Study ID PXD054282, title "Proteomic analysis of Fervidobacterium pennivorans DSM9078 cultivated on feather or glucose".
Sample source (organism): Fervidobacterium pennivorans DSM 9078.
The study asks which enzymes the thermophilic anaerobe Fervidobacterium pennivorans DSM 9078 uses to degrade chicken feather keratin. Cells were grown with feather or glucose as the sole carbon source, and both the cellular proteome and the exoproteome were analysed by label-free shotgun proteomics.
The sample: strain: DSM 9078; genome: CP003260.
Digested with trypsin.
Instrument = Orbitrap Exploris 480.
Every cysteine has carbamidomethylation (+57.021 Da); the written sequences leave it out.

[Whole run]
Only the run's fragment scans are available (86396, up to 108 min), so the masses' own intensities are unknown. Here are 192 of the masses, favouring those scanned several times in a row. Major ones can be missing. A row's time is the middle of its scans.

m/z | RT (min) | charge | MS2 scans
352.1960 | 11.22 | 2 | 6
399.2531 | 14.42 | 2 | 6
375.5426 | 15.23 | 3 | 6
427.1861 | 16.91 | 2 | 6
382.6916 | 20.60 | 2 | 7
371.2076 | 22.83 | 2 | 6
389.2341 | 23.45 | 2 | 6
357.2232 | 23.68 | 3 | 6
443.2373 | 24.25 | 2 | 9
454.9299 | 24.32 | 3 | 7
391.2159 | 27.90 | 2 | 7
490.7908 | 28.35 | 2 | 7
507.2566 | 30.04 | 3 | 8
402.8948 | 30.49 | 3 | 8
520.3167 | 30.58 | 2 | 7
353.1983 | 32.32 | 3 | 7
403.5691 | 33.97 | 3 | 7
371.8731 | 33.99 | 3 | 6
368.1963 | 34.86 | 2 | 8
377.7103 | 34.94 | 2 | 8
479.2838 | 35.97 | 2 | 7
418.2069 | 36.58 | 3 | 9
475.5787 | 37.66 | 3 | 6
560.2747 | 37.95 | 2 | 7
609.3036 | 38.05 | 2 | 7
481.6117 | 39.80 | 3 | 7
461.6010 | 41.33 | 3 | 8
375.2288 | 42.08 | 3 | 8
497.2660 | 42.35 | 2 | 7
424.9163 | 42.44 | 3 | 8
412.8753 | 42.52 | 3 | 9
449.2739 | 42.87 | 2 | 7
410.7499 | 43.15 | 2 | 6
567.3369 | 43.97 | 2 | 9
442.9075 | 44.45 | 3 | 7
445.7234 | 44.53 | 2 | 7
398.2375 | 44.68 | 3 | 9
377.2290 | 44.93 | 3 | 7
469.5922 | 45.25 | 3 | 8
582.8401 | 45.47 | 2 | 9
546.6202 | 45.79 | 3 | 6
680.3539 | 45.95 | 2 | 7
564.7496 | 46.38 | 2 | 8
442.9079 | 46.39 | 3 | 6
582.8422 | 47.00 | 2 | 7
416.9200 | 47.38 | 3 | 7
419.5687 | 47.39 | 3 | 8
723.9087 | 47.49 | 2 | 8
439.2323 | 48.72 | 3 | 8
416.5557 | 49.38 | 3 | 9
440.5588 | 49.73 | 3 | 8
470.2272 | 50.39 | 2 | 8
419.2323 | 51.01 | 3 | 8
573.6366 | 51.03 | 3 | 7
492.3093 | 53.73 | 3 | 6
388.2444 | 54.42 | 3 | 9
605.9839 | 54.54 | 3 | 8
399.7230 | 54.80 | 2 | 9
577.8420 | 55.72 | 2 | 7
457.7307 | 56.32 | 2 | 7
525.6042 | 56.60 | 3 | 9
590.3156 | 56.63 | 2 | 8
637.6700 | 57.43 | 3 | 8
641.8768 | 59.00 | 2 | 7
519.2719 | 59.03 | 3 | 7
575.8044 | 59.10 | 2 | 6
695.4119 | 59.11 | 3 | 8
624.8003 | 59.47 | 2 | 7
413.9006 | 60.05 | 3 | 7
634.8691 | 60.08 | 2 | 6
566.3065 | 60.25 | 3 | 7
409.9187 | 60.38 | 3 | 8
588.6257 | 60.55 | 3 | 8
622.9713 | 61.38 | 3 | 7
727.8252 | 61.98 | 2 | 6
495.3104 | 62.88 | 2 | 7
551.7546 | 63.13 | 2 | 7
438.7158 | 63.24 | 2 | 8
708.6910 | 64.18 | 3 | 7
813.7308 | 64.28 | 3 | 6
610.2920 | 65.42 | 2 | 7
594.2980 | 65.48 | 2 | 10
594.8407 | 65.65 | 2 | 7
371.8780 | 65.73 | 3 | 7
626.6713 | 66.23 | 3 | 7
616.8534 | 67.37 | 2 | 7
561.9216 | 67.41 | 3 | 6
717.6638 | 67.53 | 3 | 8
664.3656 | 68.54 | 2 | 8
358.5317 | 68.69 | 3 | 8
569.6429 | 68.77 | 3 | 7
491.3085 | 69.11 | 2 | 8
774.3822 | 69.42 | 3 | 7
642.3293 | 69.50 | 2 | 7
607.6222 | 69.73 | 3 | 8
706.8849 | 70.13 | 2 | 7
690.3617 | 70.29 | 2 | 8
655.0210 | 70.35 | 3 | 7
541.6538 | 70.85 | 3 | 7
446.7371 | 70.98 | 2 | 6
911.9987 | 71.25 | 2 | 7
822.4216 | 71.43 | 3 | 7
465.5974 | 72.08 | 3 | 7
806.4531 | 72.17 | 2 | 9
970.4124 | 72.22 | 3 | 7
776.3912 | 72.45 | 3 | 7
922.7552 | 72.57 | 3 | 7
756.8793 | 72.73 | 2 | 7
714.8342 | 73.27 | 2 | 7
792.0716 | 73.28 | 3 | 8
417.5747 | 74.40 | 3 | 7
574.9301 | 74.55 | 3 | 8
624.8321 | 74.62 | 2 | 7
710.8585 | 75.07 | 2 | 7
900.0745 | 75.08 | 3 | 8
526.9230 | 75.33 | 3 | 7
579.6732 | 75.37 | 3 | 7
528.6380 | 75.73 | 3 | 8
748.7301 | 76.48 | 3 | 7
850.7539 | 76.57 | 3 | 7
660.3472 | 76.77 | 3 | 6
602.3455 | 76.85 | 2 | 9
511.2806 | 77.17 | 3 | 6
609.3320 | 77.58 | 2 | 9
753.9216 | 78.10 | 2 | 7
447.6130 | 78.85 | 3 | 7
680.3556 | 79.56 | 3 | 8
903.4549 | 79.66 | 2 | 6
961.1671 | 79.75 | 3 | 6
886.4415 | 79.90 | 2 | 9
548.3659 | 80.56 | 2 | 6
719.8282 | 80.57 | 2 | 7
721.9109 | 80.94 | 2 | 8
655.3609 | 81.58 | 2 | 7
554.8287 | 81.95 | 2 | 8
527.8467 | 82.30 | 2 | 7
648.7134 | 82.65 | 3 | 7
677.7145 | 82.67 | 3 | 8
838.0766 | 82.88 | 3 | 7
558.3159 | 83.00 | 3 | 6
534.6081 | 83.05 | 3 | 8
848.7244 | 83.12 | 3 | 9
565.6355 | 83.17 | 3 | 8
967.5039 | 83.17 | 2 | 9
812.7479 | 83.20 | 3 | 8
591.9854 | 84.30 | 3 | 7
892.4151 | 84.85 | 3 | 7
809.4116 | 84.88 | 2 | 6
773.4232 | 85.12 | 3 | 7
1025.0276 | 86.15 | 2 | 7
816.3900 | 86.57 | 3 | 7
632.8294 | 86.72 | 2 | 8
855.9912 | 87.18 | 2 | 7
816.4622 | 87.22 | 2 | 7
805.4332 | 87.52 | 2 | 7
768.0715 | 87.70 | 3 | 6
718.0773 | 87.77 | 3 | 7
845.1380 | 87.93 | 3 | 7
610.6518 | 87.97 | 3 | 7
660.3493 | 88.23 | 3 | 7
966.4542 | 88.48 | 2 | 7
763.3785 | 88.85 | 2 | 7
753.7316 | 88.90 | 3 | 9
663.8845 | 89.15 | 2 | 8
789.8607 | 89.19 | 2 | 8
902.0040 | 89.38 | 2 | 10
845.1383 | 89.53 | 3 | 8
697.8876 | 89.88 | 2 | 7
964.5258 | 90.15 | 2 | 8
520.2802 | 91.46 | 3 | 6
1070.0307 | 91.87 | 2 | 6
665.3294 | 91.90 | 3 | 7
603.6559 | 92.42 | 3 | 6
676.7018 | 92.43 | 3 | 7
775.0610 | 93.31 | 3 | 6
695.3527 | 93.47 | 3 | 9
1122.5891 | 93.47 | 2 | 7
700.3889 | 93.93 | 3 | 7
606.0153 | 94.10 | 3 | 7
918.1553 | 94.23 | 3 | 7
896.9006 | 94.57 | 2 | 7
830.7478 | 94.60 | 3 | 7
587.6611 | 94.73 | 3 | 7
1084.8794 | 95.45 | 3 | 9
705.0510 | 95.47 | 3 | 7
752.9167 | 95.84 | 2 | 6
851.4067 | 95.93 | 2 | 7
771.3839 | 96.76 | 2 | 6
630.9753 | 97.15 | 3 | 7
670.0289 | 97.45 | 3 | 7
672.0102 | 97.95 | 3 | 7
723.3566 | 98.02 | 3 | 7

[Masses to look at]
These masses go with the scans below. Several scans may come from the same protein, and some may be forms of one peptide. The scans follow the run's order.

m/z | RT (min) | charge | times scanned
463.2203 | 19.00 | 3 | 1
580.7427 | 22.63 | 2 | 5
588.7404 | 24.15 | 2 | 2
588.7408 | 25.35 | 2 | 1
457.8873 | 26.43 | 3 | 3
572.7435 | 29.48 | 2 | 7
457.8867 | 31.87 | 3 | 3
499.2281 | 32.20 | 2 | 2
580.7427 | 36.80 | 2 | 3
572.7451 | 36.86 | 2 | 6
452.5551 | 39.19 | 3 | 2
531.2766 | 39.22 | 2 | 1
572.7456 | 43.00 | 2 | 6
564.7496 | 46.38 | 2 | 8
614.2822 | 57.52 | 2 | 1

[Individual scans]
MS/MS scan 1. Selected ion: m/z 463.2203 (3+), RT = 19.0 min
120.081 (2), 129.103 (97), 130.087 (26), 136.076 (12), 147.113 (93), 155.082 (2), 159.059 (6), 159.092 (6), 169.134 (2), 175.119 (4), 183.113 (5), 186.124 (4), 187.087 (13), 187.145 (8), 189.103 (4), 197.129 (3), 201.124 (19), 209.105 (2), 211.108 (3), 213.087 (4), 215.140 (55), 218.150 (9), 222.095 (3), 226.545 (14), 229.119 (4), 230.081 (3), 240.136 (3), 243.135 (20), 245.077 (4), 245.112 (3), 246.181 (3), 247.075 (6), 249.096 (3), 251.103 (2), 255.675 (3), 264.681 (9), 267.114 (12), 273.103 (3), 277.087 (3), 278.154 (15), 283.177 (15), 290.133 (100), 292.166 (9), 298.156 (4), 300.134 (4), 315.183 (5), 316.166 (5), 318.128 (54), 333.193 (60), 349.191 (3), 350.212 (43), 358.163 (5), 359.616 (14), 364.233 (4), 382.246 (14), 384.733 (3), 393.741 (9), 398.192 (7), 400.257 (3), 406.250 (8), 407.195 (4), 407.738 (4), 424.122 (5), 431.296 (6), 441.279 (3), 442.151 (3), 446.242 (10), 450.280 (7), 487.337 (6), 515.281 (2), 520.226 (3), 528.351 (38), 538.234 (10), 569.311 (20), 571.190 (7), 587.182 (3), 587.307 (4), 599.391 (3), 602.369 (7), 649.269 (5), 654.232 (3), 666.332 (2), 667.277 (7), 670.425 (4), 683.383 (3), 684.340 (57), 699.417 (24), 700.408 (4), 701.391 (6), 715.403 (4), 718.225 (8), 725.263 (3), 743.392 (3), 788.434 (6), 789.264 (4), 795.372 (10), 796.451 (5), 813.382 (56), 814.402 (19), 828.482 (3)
Matched peaks: {"y(1)": 147.113, "y(2)": 246.181, "y(4)": 431.296, "y(5)": 528.351, "y(5)(2+)": 264.681, "y(6)": 599.391, "y(7)": 670.425, "b(3)": 442.151, "b(4)": 571.190, "b(5)": 718.225, "b(6)": 789.264, "y(1)-18": 129.103, "y(1)-17": 130.087, "b(5)-64": 654.232, "b(6)-64": 725.263, "a(2)": 267.114, "imm Y": 136.076}
Top candidate: MYM[Oxidation]EM[Oxidation]AAPGKVK
Match probability: 65%
Runners-up: M[Oxidation]YMEM[Oxidation]AAPGKVK (prob. 30%)
The site of the modification is ambiguous.

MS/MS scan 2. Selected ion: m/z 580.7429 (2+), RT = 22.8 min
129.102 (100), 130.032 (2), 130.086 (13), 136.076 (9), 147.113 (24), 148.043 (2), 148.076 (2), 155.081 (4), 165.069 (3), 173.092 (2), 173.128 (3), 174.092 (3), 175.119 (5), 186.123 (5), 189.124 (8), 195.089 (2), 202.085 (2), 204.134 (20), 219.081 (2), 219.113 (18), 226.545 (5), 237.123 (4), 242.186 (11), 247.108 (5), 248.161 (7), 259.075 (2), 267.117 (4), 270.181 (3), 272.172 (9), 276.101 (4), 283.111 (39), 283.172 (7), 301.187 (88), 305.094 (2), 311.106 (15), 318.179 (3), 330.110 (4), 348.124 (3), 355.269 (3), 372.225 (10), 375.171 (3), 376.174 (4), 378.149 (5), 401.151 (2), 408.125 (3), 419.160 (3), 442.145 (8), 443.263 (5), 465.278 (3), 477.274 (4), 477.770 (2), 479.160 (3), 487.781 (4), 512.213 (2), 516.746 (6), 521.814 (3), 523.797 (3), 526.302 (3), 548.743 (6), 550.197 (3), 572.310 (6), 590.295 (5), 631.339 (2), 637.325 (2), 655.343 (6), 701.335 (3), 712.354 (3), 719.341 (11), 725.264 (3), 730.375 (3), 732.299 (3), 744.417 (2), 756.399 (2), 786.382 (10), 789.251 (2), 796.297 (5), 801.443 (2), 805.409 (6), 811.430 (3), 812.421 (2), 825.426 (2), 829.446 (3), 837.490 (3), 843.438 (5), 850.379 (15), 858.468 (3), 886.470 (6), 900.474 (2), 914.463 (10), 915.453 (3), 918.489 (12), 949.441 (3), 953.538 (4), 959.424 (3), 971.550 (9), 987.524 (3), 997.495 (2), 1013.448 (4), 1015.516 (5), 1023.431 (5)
Matched peaks: {"y(1)": 147.113, "y(2)": 204.134, "y(3)": 301.187, "y(4)": 372.225, "y(5)": 443.263, "y(6)": 590.295, "y(7)": 719.341, "y(8)": 850.379, "y(9)": 1013.448, "b(2)": 311.106, "b(3)": 442.145, "y(1)-18": 129.102, "y(1)-17": 130.086, "y(2)-18": 186.123, "y(6)-64": 526.302, "y(7)-64": 655.343, "y(7)-18": 701.335, "y(8)-64": 786.382, "y(9)-64": 949.441, "b(2)-64": 247.108, "b(3)-64": 378.149, "b(6)-64": 725.264, "b(7)-64": 796.297, "a(2)": 283.111, "prec-64(2+)": 548.743, "int. EM[Oxidation]A-18": 330.110, "int. EM[Oxidation]A": 348.124, "int. MEM[Oxidation]": 408.125, "int. EM[Oxidation]AA": 419.160, "int. MEM[Oxidation]A": 479.160, "imm Y": 136.076}
Top candidate: M[Oxidation]YMEM[Oxidation]AAPGK
Match probability: 99%
Runners-up: n/a

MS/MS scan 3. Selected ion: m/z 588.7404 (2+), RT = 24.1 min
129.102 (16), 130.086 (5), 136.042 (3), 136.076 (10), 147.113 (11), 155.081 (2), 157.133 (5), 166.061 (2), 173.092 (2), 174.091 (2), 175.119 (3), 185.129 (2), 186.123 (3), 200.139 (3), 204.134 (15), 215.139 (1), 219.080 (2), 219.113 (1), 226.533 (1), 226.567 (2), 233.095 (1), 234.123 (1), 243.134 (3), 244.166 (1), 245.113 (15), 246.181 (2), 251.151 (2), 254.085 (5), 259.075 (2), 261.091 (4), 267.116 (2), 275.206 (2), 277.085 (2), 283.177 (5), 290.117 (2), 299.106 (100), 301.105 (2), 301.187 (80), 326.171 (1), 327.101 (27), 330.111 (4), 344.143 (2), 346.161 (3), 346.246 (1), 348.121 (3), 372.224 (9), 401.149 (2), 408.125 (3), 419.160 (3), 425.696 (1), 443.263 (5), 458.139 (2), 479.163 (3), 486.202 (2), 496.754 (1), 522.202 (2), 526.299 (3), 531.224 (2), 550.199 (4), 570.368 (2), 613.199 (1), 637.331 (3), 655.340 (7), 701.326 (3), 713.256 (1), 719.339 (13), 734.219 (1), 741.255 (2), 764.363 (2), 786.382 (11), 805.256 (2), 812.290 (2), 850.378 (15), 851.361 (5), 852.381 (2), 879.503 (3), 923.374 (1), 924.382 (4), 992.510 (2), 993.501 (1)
Against scan 2, this peptide measures about 16.00 Da heavier. Shared peaks include that scan's y(1), y(2), y(3), y(4), y(5), y(7) and y(8). Shifted by that mass: that scan's b(2) to 327.101, b(3) to 458.139.
Matched peaks: {"y(1)": 147.113, "y(2)": 204.134, "y(3)": 301.187, "y(4)": 372.224, "y(5)": 443.263, "y(7)": 719.339, "y(8)": 850.378, "y(8)(2+)": 425.696, "b(2)": 327.101, "b(3)": 458.139, "b(5)": 734.219, "b(6)": 805.256, "y(1)-18": 129.102, "y(1)-17": 130.086, "y(2)-18": 186.123, "y(3)-18": 283.177, "y(6)-64": 526.299, "y(7)-64": 655.340, "y(7)-18": 701.326, "y(8)-64": 786.382, "b(6)-64": 741.255, "b(7)-64": 812.290, "a(1)": 136.042, "a(2)": 299.106, "int. PG": 155.081, "int. M[Oxidation]A": 219.080, "int. ME-28": 233.095, "int. EM[Oxidation]-18": 259.075, "int. ME": 261.091, "int. EM[Oxidation]": 277.085, "int. M[Oxidation]AA": 290.117, "int. EM[Oxidation]A-18": 330.111, "int. EM[Oxidation]A": 348.121, "int. MEM[Oxidation]": 408.125, "int. EM[Oxidation]AA": 419.160, "int. MEM[Oxidation]A": 479.163, "imm Y": 136.076}
Top candidate: M[Dioxidation]YMEM[Oxidation]AAPGK
Match probability: 85%
Runners-up: other (prob. 15%)

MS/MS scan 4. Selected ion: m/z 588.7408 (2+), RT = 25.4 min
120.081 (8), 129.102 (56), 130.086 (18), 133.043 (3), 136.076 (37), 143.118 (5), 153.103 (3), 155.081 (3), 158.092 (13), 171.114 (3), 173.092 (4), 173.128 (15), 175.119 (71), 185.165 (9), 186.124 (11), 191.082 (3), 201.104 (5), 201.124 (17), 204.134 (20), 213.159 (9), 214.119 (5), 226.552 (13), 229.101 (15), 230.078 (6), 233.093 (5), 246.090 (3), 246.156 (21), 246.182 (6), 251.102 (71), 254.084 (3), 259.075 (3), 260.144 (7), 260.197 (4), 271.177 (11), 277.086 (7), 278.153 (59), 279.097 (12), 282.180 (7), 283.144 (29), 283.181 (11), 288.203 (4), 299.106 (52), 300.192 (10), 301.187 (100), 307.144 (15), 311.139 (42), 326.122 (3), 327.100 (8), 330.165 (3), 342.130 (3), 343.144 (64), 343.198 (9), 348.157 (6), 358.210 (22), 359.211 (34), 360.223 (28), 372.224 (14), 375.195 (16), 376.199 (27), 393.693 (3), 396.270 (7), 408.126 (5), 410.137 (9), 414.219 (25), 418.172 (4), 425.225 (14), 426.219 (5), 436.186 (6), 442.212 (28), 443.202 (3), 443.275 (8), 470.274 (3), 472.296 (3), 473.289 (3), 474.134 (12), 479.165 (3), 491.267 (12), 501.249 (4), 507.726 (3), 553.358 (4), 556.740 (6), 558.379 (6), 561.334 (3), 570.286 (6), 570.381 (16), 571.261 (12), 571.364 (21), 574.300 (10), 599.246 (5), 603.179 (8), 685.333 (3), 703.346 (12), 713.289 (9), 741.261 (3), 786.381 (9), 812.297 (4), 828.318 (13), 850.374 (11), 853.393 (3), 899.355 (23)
The same precursor as scan 3. A modification may sit on another residue here, which would move the fragments between the two sites. Shared peaks include scan 3's b(2), y(2), y(3), y(4) and y(8).
Matched peaks: {"y(2)": 204.134, "y(3)": 301.187, "y(4)": 372.224, "y(6)": 574.300, "y(7)": 703.346, "y(8)": 850.374, "b(2)": 327.100, "b(3)": 474.134, "b(4)": 603.179, "y(1)-18": 129.102, "y(1)-17": 130.086, "y(2)-18": 186.124, "y(7)-18": 685.333, "y(8)-64": 786.381, "b(3)-64": 410.137, "b(6)-64": 741.261, "b(7)-64": 812.297, "a(2)": 299.106, "prec-64(2+)": 556.740, "int. M[Oxidation]EM": 408.126, "int. M[Oxidation]EMA": 479.165, "imm Y": 136.076}
Top candidate: M[Dioxidation]YM[Oxidation]EMAAPGK
Match probability: 85%
Runners-up: other (prob. 15%)

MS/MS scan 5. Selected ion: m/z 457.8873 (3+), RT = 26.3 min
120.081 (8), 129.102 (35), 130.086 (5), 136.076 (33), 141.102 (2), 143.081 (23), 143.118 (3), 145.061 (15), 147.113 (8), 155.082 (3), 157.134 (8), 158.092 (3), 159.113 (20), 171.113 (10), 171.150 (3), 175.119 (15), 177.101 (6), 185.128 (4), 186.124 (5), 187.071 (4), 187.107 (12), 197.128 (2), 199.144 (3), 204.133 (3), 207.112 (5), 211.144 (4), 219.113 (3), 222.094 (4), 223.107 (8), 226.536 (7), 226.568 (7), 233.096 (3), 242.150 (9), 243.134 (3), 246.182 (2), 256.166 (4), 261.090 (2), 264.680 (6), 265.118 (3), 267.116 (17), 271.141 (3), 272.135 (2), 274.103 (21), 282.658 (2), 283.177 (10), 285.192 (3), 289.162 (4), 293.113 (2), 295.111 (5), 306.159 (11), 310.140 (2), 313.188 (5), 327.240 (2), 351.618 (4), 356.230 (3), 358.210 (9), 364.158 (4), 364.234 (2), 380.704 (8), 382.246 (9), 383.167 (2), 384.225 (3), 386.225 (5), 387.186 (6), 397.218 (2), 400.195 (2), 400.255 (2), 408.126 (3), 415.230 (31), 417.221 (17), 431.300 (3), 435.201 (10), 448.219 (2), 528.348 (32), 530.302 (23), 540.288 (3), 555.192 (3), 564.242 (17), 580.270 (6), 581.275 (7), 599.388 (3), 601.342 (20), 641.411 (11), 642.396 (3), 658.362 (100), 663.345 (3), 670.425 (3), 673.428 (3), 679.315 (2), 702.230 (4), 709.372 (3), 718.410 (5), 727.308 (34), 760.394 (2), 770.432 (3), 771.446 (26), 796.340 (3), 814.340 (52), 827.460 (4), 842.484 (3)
Matched peaks: {"y(1)": 147.113, "y(2)": 246.182, "y(4)": 431.300, "y(5)": 528.348, "y(5)(2+)": 264.680, "y(6)": 599.388, "y(7)": 670.425, "b(2)": 295.111, "b(4)": 555.192, "b(5)": 702.230, "y(1)-18": 129.102, "y(1)-17": 130.086, "y(5)-17(2+)": 256.166, "a(2)": 267.116, "imm Y": 136.076}
Top candidate: MYMEM[Oxidation]AAPGKVK
Match probability: 80%
Runners-up: MYM[Oxidation]EMAAPGKVK (prob. 5%)
The site of the modification is ambiguous.
Apparently also in the isolation window: AALGAIQNR, 2+, precursor 457.26. Ions: b(2) 143.081, y(1) 175.119, y(2) 289.162, b(4) 313.188, b(5) 384.225, y(3) 417.221, y(4) 530.302, y(5) 601.342, y(6) 658.362, y(7) 771.446, y(8) 842.484

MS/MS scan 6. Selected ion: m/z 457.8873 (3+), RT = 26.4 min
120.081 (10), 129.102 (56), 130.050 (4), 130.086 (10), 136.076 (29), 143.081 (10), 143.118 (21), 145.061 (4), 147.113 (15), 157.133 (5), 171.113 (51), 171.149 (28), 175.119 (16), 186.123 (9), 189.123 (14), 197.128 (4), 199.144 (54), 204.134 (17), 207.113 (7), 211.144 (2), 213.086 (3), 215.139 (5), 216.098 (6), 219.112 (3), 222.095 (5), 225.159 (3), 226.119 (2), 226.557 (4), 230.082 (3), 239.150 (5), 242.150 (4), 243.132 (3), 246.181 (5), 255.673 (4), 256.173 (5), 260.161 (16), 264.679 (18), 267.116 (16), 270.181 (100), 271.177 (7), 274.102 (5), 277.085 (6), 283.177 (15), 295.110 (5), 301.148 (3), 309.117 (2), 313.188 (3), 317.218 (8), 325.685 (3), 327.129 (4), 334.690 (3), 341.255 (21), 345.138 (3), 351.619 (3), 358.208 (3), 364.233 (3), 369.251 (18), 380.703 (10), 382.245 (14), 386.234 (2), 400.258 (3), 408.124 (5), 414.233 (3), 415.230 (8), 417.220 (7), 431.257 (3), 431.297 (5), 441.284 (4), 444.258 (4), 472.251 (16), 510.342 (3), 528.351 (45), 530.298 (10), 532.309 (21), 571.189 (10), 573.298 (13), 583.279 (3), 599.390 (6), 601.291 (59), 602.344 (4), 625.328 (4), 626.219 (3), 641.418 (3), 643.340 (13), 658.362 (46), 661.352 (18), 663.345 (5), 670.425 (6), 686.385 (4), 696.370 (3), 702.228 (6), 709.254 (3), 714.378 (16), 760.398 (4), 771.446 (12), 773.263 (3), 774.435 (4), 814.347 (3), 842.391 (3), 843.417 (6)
Matched peaks: {"y(1)": 147.113, "y(2)": 246.181, "y(4)": 431.297, "y(5)": 528.351, "y(5)(2+)": 264.679, "y(6)": 599.390, "y(7)": 670.425, "b(2)": 295.110, "b(4)": 571.189, "b(5)": 702.228, "b(6)": 773.263, "y(1)-18": 129.102, "y(1)-17": 130.086, "a(2)": 267.116, "imm Y": 136.076}
Top candidate: MYM[Oxidation]EMAAPGKVK
Match probability: 75%
Runners-up: MYMEM[Oxidation]AAPGKVK (prob. 20%)
The site of the modification is ambiguous.
Apparently also in the isolation window: AALGAIQNR, 2+, precursor 457.26. Ions: b(2) 143.081, y(1) 175.119, b(4) 313.188, y(3) 417.220, y(6) 658.362, y(7) 771.446

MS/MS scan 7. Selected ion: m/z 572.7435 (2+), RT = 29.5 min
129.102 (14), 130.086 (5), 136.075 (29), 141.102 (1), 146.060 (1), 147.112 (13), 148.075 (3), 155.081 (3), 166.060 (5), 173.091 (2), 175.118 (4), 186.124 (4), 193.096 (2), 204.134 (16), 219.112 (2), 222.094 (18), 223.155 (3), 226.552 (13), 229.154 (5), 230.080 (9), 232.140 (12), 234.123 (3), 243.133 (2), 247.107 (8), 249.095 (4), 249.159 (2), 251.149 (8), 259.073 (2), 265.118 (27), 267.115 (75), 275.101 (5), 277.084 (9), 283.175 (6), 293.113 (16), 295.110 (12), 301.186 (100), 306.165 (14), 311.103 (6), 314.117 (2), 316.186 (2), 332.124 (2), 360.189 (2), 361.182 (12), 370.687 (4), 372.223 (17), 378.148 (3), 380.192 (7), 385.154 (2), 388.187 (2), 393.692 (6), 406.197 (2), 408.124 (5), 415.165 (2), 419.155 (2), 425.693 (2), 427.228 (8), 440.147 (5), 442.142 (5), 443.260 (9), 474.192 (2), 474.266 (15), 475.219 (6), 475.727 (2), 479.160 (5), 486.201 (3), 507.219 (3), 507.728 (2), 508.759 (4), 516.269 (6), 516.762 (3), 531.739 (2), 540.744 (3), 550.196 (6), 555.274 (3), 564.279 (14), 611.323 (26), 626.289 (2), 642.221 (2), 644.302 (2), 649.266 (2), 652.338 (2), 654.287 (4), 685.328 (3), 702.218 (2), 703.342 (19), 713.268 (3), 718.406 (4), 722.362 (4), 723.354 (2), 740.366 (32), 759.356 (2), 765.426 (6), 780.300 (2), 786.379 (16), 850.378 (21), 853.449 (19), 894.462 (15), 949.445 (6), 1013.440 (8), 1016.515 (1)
Against scan 2, the neutral mass is about 16.00 Da lighter. The peaks in common include scan 2's b(3), y(1), y(2), y(3), y(4), y(5), y(8) and y(9). Moved by the same mass: scan 2's b(2) to 295.110, y(7) to 703.342.
Matched peaks: {"y(1)": 147.112, "y(2)": 204.134, "y(3)": 301.186, "y(4)": 372.223, "y(5)": 443.260, "y(7)": 703.342, "y(8)": 850.378, "y(8)(2+)": 425.693, "y(9)": 1013.440, "y(9)(2+)": 507.219, "b(2)": 295.110, "b(3)": 442.142, "y(1)-18": 129.102, "y(1)-17": 130.086, "y(2)-18": 186.124, "y(3)-18": 283.175, "y(7)-18": 685.328, "y(8)-64": 786.379, "y(8)-64(2+)": 393.692, "y(9)-64": 949.445, "b(3)-64": 378.148, "b(7)-64": 780.300, "a(2)": 267.115, "prec-64(2+)": 540.744, "int. PG": 155.081, "int. M[Oxidation]E-18": 259.073, "int. M[Oxidation]E": 277.084, "int. YM[Oxidation]": 311.103, "int. EMA-18": 314.117, "int. EMA": 332.124, "int. M[Oxidation]EM": 408.124, "int. YM[Oxidation]E": 440.147, "int. M[Oxidation]EMA": 479.160, "imm Y": 136.075}
Top candidate: MYM[Oxidation]EMAAPGK
Match probability: 99%
Runners-up: n/a

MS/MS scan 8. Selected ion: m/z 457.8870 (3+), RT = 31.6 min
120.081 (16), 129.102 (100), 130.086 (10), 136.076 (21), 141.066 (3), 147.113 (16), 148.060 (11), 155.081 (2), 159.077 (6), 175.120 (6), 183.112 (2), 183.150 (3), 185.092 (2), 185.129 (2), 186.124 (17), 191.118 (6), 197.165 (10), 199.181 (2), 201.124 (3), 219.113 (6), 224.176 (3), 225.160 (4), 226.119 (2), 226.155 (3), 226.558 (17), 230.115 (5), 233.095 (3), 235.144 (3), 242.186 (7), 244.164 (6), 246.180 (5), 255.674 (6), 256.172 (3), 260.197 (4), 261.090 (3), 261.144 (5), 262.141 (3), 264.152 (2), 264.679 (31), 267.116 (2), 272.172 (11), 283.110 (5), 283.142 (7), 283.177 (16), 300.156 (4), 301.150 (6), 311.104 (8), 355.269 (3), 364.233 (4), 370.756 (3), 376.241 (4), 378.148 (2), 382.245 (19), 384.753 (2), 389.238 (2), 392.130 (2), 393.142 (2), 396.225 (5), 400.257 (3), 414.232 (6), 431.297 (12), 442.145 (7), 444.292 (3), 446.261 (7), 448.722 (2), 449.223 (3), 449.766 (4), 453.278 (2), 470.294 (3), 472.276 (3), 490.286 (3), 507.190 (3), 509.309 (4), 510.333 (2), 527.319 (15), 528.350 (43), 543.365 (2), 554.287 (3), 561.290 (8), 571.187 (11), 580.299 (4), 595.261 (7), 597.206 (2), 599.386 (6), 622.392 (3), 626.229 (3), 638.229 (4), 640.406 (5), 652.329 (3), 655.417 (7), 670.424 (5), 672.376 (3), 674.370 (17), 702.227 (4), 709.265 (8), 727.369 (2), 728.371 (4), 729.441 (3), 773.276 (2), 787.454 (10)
Compared with scan 2, the neutral mass is about 211.17 Da heavier. The peaks in common include that scan's b(2), b(3) and y(1).
Matched peaks: {"y(1)": 147.113, "y(2)": 246.180, "y(4)": 431.297, "y(5)": 528.350, "y(5)(2+)": 264.679, "y(6)": 599.386, "y(7)": 670.424, "b(2)": 311.104, "b(3)": 442.145, "b(4)": 571.187, "b(5)": 702.227, "y(1)-18": 129.102, "y(1)-17": 130.086, "b(3)-64": 378.148, "b(4)-64": 507.190, "b(5)-64": 638.229, "b(6)-64": 709.265, "a(2)": 283.110, "int. APG": 226.119, "int. PGK": 283.177, "int. PGKV": 382.245, "int. MEM": 392.130, "imm Y": 136.076}
Top candidate: M[Oxidation]YMEMAAPGKVK
Match probability: 90%
Runners-up: MYM[Oxidation]EMAAPGKVK (prob. 5%)
The site of the modification is ambiguous.

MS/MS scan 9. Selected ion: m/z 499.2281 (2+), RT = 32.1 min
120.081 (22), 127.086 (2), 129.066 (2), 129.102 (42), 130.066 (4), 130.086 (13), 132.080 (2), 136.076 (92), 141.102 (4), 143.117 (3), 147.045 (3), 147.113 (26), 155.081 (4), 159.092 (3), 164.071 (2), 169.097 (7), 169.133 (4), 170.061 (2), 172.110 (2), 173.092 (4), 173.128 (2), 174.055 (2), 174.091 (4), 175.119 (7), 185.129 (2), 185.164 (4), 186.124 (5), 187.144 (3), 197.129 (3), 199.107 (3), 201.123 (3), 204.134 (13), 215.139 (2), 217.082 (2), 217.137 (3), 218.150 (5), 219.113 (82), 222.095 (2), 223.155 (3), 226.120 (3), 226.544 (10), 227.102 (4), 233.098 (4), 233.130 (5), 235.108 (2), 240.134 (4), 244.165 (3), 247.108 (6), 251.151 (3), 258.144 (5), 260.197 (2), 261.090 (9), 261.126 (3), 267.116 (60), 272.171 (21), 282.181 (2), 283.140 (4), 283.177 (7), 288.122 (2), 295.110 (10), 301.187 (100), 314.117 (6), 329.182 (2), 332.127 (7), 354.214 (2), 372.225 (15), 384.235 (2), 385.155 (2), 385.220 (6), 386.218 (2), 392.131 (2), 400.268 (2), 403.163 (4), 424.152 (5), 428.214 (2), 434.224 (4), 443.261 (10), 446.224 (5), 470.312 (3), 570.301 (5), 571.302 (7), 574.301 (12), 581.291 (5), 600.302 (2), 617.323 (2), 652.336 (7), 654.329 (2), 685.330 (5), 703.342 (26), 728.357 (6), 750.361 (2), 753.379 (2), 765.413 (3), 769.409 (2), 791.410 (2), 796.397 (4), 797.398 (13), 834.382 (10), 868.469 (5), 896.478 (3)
Compared with scan 7, this peptide measures about 147.03 Da lighter. The peaks in common include scan 7's y(1), y(2), y(3), y(4), y(5) and y(7). Moved by the same mass: scan 7's b(3) to 295.110 (b(2) here).
Matched peaks: {"y(1)": 147.113, "y(2)": 204.134, "y(3)": 301.187, "y(4)": 372.225, "y(5)": 443.261, "y(6)": 574.301, "y(7)": 703.342, "y(8)": 834.382, "b(2)": 295.110, "b(3)": 424.152, "y(1)-18": 129.102, "y(1)-17": 130.086, "y(2)-18": 186.124, "y(3)-18": 283.177, "y(4)-18": 354.214, "y(7)-18": 685.330, "a(2)": 267.116, "int. PG-28": 127.086, "int. AP-28": 141.102, "int. PG": 155.081, "int. AP": 169.097, "int. APG": 226.120, "int. AAP": 240.134, "int. ME": 261.090, "int. EMA-18": 314.117, "int. EMA": 332.127, "int. MEM": 392.131, "int. EMAA": 403.163, "imm Y": 136.076}
Top candidate: YMEMAAPGK
Match probability: 99%
Runners-up: n/a

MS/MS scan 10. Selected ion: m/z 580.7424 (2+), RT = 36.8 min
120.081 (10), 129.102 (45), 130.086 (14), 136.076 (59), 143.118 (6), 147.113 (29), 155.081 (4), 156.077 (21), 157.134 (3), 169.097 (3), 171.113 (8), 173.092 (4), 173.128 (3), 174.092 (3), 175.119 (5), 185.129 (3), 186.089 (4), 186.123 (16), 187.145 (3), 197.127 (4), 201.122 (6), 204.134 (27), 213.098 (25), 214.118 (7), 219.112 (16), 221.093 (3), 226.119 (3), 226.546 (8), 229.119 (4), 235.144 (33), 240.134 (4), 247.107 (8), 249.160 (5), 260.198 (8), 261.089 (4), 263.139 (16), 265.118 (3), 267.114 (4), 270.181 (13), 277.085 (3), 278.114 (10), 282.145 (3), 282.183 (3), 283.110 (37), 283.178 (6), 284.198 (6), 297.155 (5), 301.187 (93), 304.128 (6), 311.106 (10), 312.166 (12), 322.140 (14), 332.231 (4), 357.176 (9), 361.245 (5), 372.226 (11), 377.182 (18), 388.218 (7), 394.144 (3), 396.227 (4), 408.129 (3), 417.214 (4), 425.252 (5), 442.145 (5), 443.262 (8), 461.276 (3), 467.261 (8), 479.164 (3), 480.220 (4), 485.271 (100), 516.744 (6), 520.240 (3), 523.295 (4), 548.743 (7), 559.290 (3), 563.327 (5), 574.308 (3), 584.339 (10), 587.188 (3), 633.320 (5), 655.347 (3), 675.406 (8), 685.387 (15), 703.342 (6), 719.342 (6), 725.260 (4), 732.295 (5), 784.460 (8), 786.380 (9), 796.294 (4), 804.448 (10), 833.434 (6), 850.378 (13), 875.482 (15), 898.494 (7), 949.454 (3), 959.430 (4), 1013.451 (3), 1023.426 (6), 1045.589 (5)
The same precursor as scan 2, but 14 min later. A modification may sit on another residue here, which would move the fragments between the two sites. Shared peaks include that scan's b(2), y(1), y(2), y(3), y(4), y(5), y(8) and y(9).
Matched peaks: {"y(1)": 147.113, "y(2)": 204.134, "y(3)": 301.187, "y(4)": 372.226, "y(5)": 443.262, "y(6)": 574.308, "y(7)": 703.342, "y(8)": 850.378, "y(9)": 1013.451, "b(2)": 311.106, "b(4)": 587.188, "y(1)-18": 129.102, "y(1)-17": 130.086, "y(2)-18": 186.123, "y(3)-18": 283.178, "y(8)-64": 786.380, "b(2)-64": 247.107, "b(3)-64": 394.144, "b(6)-64": 725.260, "b(7)-64": 796.294, "a(2)": 283.110, "prec-64(2+)": 548.743, "int. APG": 226.119, "int. AAP": 240.134, "int. AAPG": 297.155, "int. M[Oxidation]EM": 408.129, "int. M[Oxidation]EMA": 479.164, "imm Y": 136.076}
Top candidate: M[Oxidation]YM[Oxidation]EMAAPGK
Match probability: 65%
Runners-up: M[Oxidation]YMEM[Oxidation]AAPGK (prob. 35%)
The site of the modification is ambiguous.
Apparently also in the isolation window: VYNVTVPPSGK, 2+, precursor 580.82. Ions: b(2) 263.139, b(3) 377.182, y(4) 388.218, y(5) 485.271, y(6) 584.339, y(7) 685.387, y(8) 784.460, y(9) 898.494

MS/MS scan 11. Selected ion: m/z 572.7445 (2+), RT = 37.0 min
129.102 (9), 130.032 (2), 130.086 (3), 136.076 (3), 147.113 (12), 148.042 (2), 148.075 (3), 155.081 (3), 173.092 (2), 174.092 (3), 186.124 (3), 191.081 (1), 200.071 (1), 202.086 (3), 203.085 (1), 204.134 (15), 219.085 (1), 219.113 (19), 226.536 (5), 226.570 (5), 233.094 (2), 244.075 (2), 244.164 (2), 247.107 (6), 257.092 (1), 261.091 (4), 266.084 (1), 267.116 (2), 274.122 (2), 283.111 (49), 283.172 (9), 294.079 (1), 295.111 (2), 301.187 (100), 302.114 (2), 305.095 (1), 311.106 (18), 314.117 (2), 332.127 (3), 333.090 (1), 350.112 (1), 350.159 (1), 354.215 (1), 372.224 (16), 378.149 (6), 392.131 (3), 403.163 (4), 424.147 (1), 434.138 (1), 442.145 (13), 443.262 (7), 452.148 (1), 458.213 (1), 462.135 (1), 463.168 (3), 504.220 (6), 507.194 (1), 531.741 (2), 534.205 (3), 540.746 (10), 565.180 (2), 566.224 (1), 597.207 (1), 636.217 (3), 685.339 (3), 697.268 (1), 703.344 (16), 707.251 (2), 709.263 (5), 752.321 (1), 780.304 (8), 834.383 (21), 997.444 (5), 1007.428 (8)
The same precursor as scan 7, but 7 min later. A modification may sit on another residue here, which would move the fragments between the two sites. The peaks in common include that scan's b(3), y(1), y(2), y(3), y(4), y(5) and y(7).
Matched peaks: {"y(1)": 147.113, "y(2)": 204.134, "y(3)": 301.187, "y(4)": 372.224, "y(5)": 443.262, "y(7)": 703.344, "y(8)": 834.383, "y(9)": 997.444, "b(2)": 311.106, "b(3)": 442.145, "y(1)-18": 129.102, "y(1)-17": 130.086, "y(2)-18": 186.124, "y(4)-18": 354.215, "y(7)-18": 685.339, "b(2)-64": 247.107, "b(3)-64": 378.149, "b(6)-64": 709.263, "b(7)-64": 780.304, "a(2)": 283.111, "prec-64(2+)": 540.746, "int. PG": 155.081, "int. MA": 203.085, "int. ME-28": 233.094, "int. ME": 261.091, "int. YM-28": 267.116, "int. MAA": 274.122, "int. YM": 295.111, "int. EMA-18": 314.117, "int. EMA": 332.127, "int. MEM": 392.131, "int. EMAA": 403.163, "int. MEMA": 463.168, "imm Y": 136.076}
Top candidate: M[Oxidation]YMEMAAPGK
Match probability: 99%
Runners-up: n/a

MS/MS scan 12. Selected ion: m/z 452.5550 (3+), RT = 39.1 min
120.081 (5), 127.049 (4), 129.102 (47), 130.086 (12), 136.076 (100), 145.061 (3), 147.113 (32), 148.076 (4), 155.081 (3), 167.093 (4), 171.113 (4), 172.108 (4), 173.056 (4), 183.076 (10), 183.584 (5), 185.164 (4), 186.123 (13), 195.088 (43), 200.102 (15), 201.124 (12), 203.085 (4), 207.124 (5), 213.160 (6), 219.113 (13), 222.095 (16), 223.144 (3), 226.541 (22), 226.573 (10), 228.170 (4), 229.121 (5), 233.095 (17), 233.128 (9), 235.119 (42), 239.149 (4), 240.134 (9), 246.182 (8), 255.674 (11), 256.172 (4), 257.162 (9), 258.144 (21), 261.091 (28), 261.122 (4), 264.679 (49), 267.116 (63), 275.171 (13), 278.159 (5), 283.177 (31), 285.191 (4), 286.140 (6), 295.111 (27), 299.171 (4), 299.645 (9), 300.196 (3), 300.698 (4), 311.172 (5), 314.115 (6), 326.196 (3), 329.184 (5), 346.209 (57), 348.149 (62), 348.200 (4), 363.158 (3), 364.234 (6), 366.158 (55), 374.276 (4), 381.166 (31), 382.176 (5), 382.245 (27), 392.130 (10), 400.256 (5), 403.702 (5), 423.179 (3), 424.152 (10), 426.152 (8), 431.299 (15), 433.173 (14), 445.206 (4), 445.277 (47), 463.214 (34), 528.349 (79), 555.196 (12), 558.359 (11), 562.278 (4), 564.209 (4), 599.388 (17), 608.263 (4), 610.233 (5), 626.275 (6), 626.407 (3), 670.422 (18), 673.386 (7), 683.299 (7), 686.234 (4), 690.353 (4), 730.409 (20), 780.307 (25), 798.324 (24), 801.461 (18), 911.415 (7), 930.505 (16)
Relative to scan 8, the neutral mass is about 16.00 Da lighter. The peaks in common include that scan's y(1), y(2), y(4), y(5), y(5)(2+), y(6) and y(7). Shifted by that mass: scan 8's b(2) to 295.111, b(3) to 426.152, b(4) to 555.196, b(5) to 686.234.
Matched peaks: {"y(1)": 147.113, "y(2)": 246.182, "y(3)": 374.276, "y(4)": 431.299, "y(5)": 528.349, "y(5)(2+)": 264.679, "y(6)": 599.388, "y(6)(2+)": 300.196, "y(7)": 670.422, "y(8)": 801.461, "y(9)": 930.505, "b(2)": 295.111, "b(3)": 426.152, "b(4)": 555.196, "b(5)": 686.234, "y(1)-18": 129.102, "y(1)-17": 130.086, "y(2)-18": 228.170, "a(2)": 267.116, "int. AAP": 240.134, "int. PGK": 283.177, "int. GKV": 285.191, "int. PGKV": 382.245, "int. MEM": 392.130, "int. YME": 424.152, "imm Y": 136.076}
Top candidate: MYMEMAAPGKVK
Match probability: 99%
Runners-up: n/a
Apparently also in the isolation window: HPMPYGDLVAQK, 3+, precursor 452.56. Ions: b(2) 235.119, y(2) 275.171, y(3) 346.209, b(3) 366.158, y(4) 445.277, b(4) 463.214, y(5) 558.359, b(5) 626.275, y(6) 673.386, b(6) 683.299, y(7) 730.409, b(7) 798.324

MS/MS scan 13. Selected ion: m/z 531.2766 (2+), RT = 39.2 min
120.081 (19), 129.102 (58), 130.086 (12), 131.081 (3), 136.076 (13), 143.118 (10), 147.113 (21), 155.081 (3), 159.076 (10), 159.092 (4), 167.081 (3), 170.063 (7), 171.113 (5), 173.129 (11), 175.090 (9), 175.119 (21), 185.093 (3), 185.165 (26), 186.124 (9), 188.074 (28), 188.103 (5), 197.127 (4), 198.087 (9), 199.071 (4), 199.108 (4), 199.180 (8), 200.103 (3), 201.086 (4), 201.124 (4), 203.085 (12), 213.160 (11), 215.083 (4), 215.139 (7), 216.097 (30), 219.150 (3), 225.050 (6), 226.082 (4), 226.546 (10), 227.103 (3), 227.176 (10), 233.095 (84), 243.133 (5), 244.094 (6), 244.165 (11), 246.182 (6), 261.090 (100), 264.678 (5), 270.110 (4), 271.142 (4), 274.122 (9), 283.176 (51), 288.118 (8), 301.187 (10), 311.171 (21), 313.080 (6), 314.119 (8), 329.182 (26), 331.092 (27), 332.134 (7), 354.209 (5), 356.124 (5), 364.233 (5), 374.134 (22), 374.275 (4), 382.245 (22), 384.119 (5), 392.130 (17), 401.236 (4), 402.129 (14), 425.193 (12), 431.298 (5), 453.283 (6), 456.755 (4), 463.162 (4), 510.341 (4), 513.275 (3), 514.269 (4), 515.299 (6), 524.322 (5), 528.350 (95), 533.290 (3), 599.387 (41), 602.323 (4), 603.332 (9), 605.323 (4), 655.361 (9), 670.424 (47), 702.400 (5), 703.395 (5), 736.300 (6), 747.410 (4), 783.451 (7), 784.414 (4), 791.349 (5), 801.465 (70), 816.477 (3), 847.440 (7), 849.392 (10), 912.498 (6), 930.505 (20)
Relative to scan 12, the neutral mass is about 294.10 Da lighter. Recurring here: scan 12's y(3), y(4), y(5), y(5)(2+), y(6), y(7), y(8) and y(9). Shifted by that mass: scan 12's b(4) to 261.090 (b(2) here), b(5) to 392.130 (b(3) here).
Matched peaks: {"y(1)": 147.113, "y(2)": 246.182, "y(3)": 374.275, "y(4)": 431.298, "y(5)": 528.350, "y(5)(2+)": 264.678, "y(6)": 599.387, "y(7)": 670.424, "y(8)": 801.465, "y(8)(2+)": 401.236, "y(9)": 930.505, "b(2)": 261.090, "b(3)": 392.130, "y(1)-18": 129.102, "y(1)-17": 130.086, "y(9)-18": 912.498, "y(9)-18(2+)": 456.755, "a(2)": 233.095, "int. PG": 155.081, "int. MA-28": 175.090, "int. GK": 186.124, "int. MA": 203.085, "int. MAA": 274.122, "int. PGK": 283.176, "int. PGKV": 382.245}
Top candidate: MEMAAPGKVK
Match probability: 99%
Runners-up: n/a

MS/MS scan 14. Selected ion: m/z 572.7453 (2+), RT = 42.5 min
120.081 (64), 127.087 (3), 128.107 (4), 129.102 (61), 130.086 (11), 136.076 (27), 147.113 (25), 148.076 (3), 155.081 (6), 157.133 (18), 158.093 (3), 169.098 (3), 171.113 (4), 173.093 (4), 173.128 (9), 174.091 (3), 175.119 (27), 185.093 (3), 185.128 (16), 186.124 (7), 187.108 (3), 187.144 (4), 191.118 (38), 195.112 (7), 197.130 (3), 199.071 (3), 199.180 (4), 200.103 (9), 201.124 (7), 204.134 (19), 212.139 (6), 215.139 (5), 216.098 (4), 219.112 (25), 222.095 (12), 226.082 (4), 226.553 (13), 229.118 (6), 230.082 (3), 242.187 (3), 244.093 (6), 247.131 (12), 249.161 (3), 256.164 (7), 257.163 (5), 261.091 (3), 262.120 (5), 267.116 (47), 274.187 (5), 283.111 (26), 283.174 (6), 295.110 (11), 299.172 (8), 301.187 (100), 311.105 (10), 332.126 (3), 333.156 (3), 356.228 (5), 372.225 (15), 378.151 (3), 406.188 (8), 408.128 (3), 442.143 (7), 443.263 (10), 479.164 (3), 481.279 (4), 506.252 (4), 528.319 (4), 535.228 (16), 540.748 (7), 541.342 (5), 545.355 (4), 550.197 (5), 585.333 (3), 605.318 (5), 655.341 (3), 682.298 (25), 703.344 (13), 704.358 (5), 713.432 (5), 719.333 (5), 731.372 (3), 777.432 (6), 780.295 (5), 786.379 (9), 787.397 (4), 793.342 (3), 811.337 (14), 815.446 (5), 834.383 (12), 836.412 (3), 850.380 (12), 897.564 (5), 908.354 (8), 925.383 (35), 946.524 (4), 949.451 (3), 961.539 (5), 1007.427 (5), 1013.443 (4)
Same precursor as scan 11, but 6 min later. A modification may sit on another residue here, which would move the fragments between the two sites. The peaks in common include scan 11's b(3), y(1), y(2), y(3), y(4), y(5) and y(7).
Matched peaks: {"y(1)": 147.113, "y(2)": 204.134, "y(3)": 301.187, "y(4)": 372.225, "y(5)": 443.263, "y(7)": 703.344, "y(8)": 850.380, "y(9)": 1013.443, "b(2)": 295.110, "b(3)": 442.143, "y(1)-18": 129.102, "y(1)-17": 130.086, "y(2)-18": 186.124, "y(2)-17": 187.108, "y(8)-64": 786.379, "y(9)-64": 949.451, "b(3)-64": 378.151, "a(2)": 267.116, "prec-64(2+)": 540.748, "int. EMA": 332.126, "int. M[Oxidation]EM": 408.128, "int. M[Oxidation]EMA": 479.164, "imm Y": 136.076}
Top candidate: MYM[Oxidation]EMAAPGK
Match probability: 85%
Runners-up: M[Oxidation]YMEMAAPGK (prob. 10%)
The site of the modification is ambiguous.
Apparently also in the isolation window: AFNEFECAR, 2+, precursor 572.25. Ions: y(1) 175.119, b(2) 219.112, b(3) 333.156, y(3) 406.188, y(4) 535.228, y(5) 682.298, y(6) 811.337, y(7) 925.383

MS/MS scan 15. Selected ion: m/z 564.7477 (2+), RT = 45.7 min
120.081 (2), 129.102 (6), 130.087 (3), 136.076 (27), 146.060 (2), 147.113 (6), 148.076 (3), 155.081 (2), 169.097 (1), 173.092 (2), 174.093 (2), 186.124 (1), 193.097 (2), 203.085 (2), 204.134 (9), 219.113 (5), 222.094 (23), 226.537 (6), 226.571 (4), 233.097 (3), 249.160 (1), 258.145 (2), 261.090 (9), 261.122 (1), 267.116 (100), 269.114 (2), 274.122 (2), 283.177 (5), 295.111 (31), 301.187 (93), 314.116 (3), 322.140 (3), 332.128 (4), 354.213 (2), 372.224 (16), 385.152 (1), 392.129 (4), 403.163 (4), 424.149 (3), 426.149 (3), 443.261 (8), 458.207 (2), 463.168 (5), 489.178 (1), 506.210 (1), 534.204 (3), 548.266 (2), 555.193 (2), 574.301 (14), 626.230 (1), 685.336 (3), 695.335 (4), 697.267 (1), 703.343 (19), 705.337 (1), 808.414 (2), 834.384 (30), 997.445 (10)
Compared with scan 7, the neutral mass is about 15.99 Da lighter. Recurring here: that scan's b(2), y(1), y(2), y(3), y(4), y(5) and y(7). Moved by the same mass: that scan's b(3) to 426.149, y(8) to 834.384, y(9) to 997.445.
Matched peaks: {"y(1)": 147.113, "y(2)": 204.134, "y(3)": 301.187, "y(4)": 372.224, "y(5)": 443.261, "y(6)": 574.301, "y(7)": 703.343, "y(8)": 834.384, "y(9)": 997.445, "b(2)": 295.111, "b(3)": 426.149, "b(4)": 555.193, "y(1)-18": 129.102, "y(1)-17": 130.087, "y(2)-18": 186.124, "y(3)-18": 283.177, "y(4)-18": 354.213, "y(7)-18": 685.336, "a(2)": 267.116, "int. PG": 155.081, "int. AP": 169.097, "int. MA": 203.085, "int. ME-28": 233.097, "int. ME": 261.090, "int. MAA": 274.122, "int. EMA-18": 314.116, "int. EMA": 332.128, "int. MEM": 392.129, "int. EMAA": 403.163, "int. MEMA": 463.168, "imm Y": 136.076}
Top candidate: MYMEMAAPGK
Match probability: 99%
Runners-up: n/a
Apparently also in the isolation window: TGYIFGTDQK, 2+, precursor 565.28. Ions: b(3) 322.140, y(5) 548.266, y(6) 695.335, y(7) 808.414

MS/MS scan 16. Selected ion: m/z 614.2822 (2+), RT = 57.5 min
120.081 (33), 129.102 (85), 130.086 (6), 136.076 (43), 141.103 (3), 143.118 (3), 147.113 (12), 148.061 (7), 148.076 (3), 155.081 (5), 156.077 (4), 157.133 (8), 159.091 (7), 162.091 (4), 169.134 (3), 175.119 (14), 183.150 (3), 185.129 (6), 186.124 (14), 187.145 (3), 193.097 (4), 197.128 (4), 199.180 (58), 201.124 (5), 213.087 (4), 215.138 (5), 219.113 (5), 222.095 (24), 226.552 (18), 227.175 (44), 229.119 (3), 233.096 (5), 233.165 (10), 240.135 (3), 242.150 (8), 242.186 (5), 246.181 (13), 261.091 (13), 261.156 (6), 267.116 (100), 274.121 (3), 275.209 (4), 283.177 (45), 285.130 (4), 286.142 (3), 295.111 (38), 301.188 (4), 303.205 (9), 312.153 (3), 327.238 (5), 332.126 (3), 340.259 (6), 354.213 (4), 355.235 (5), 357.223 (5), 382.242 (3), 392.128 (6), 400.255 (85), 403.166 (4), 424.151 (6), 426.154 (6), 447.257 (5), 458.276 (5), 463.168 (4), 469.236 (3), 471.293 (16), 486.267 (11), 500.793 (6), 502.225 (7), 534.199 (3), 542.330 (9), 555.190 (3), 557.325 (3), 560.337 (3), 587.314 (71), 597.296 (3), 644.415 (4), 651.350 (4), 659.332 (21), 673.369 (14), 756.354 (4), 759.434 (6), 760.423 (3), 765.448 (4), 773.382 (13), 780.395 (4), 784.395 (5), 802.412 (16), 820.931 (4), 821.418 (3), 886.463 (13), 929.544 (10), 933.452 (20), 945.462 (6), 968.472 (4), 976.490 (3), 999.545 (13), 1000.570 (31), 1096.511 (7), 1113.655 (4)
Relative to scan 15, the neutral mass is about 99.07 Da heavier. Recurring here: scan 15's b(2), b(3) and b(4). Moved by the same mass: that scan's y(1) to 246.181 (y(2) here), y(2) to 303.205 (y(3) here), y(3) to 400.255 (y(4) here), y(4) to 471.293 (y(5) here), y(5) to 542.330 (y(6) here).
Matched peaks: {"y(2)": 246.181, "y(3)": 303.205, "y(4)": 400.255, "y(5)": 471.293, "y(6)": 542.330, "y(7)": 673.369, "y(8)": 802.412, "y(9)": 933.452, "y(10)": 1096.511, "b(2)": 295.111, "b(3)": 426.154, "b(4)": 555.190, "y(4)-18": 382.242, "y(8)-18": 784.395, "a(2)": 267.116, "int. AAP": 240.135, "int. MAA": 274.121, "int. PGK": 283.177, "int. EMA": 332.126, "int. APGK": 354.213, "int. MEM": 392.128, "int. EMAA": 403.166, "int. YME": 424.151, "int. MEMA": 463.168, "imm Y": 136.076}
Top candidate: MYMEMAAPGKV
Match probability: 99%
Runners-up: n/a

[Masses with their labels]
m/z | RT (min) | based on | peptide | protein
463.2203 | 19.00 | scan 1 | MYM[Oxidation]EM[Oxidation]AAPGKVK (site uncertain) | ABC-type dipeptide transport system, periplasmic component (H9UBI5)
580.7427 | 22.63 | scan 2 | M[Oxidation]YMEM[Oxidation]AAPGK | ABC-type dipeptide transport system, periplasmic component (H9UBI5)
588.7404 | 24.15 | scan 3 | M[Dioxidation]YMEM[Oxidation]AAPGK | ABC-type dipeptide transport system, periplasmic component (H9UBI5)
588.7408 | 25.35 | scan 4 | M[Dioxidation]YM[Oxidation]EMAAPGK | ABC-type dipeptide transport system, periplasmic component (H9UBI5)
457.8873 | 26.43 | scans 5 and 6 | MYMEM[Oxidation]AAPGKVK (site uncertain) | ABC-type dipeptide transport system, periplasmic component (H9UBI5)
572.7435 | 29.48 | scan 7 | MYM[Oxidation]EMAAPGK | ABC-type dipeptide transport system, periplasmic component (H9UBI5)
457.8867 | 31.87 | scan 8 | M[Oxidation]YMEMAAPGKVK (site uncertain) | ABC-type dipeptide transport system, periplasmic component (H9UBI5)
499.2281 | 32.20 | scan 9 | YMEMAAPGK | ABC-type dipeptide transport system, periplasmic component (H9UBI5)
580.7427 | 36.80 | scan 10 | M[Oxidation]YM[Oxidation]EMAAPGK (site uncertain) | ABC-type dipeptide transport system, periplasmic component (H9UBI5)
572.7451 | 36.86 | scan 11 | M[Oxidation]YMEMAAPGK | ABC-type dipeptide transport system, periplasmic component (H9UBI5)
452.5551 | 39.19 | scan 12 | MYMEMAAPGKVK | ABC-type dipeptide transport system, periplasmic component (H9UBI5)
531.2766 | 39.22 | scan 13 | MEMAAPGKVK | ABC-type dipeptide transport system, periplasmic component (H9UBI5)
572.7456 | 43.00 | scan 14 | MYM[Oxidation]EMAAPGK (site uncertain) | ABC-type dipeptide transport system, periplasmic component (H9UBI5)
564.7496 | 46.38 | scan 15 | MYMEMAAPGK | ABC-type dipeptide transport system, periplasmic component (H9UBI5)
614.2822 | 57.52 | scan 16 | MYMEMAAPGKV | ABC-type dipeptide transport system, periplasmic component (H9UBI5)

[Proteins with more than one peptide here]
- Scans 1, 2, 3, 4, 5, 6, 7, 8, 9, 10, 11, 12, 13, 14, 15 and 16: 5 peptides of ABC-type dipeptide transport system, periplasmic component (Ferpe_0761, H9UBI5). These scans cover residues 462-473 of its 615 residues.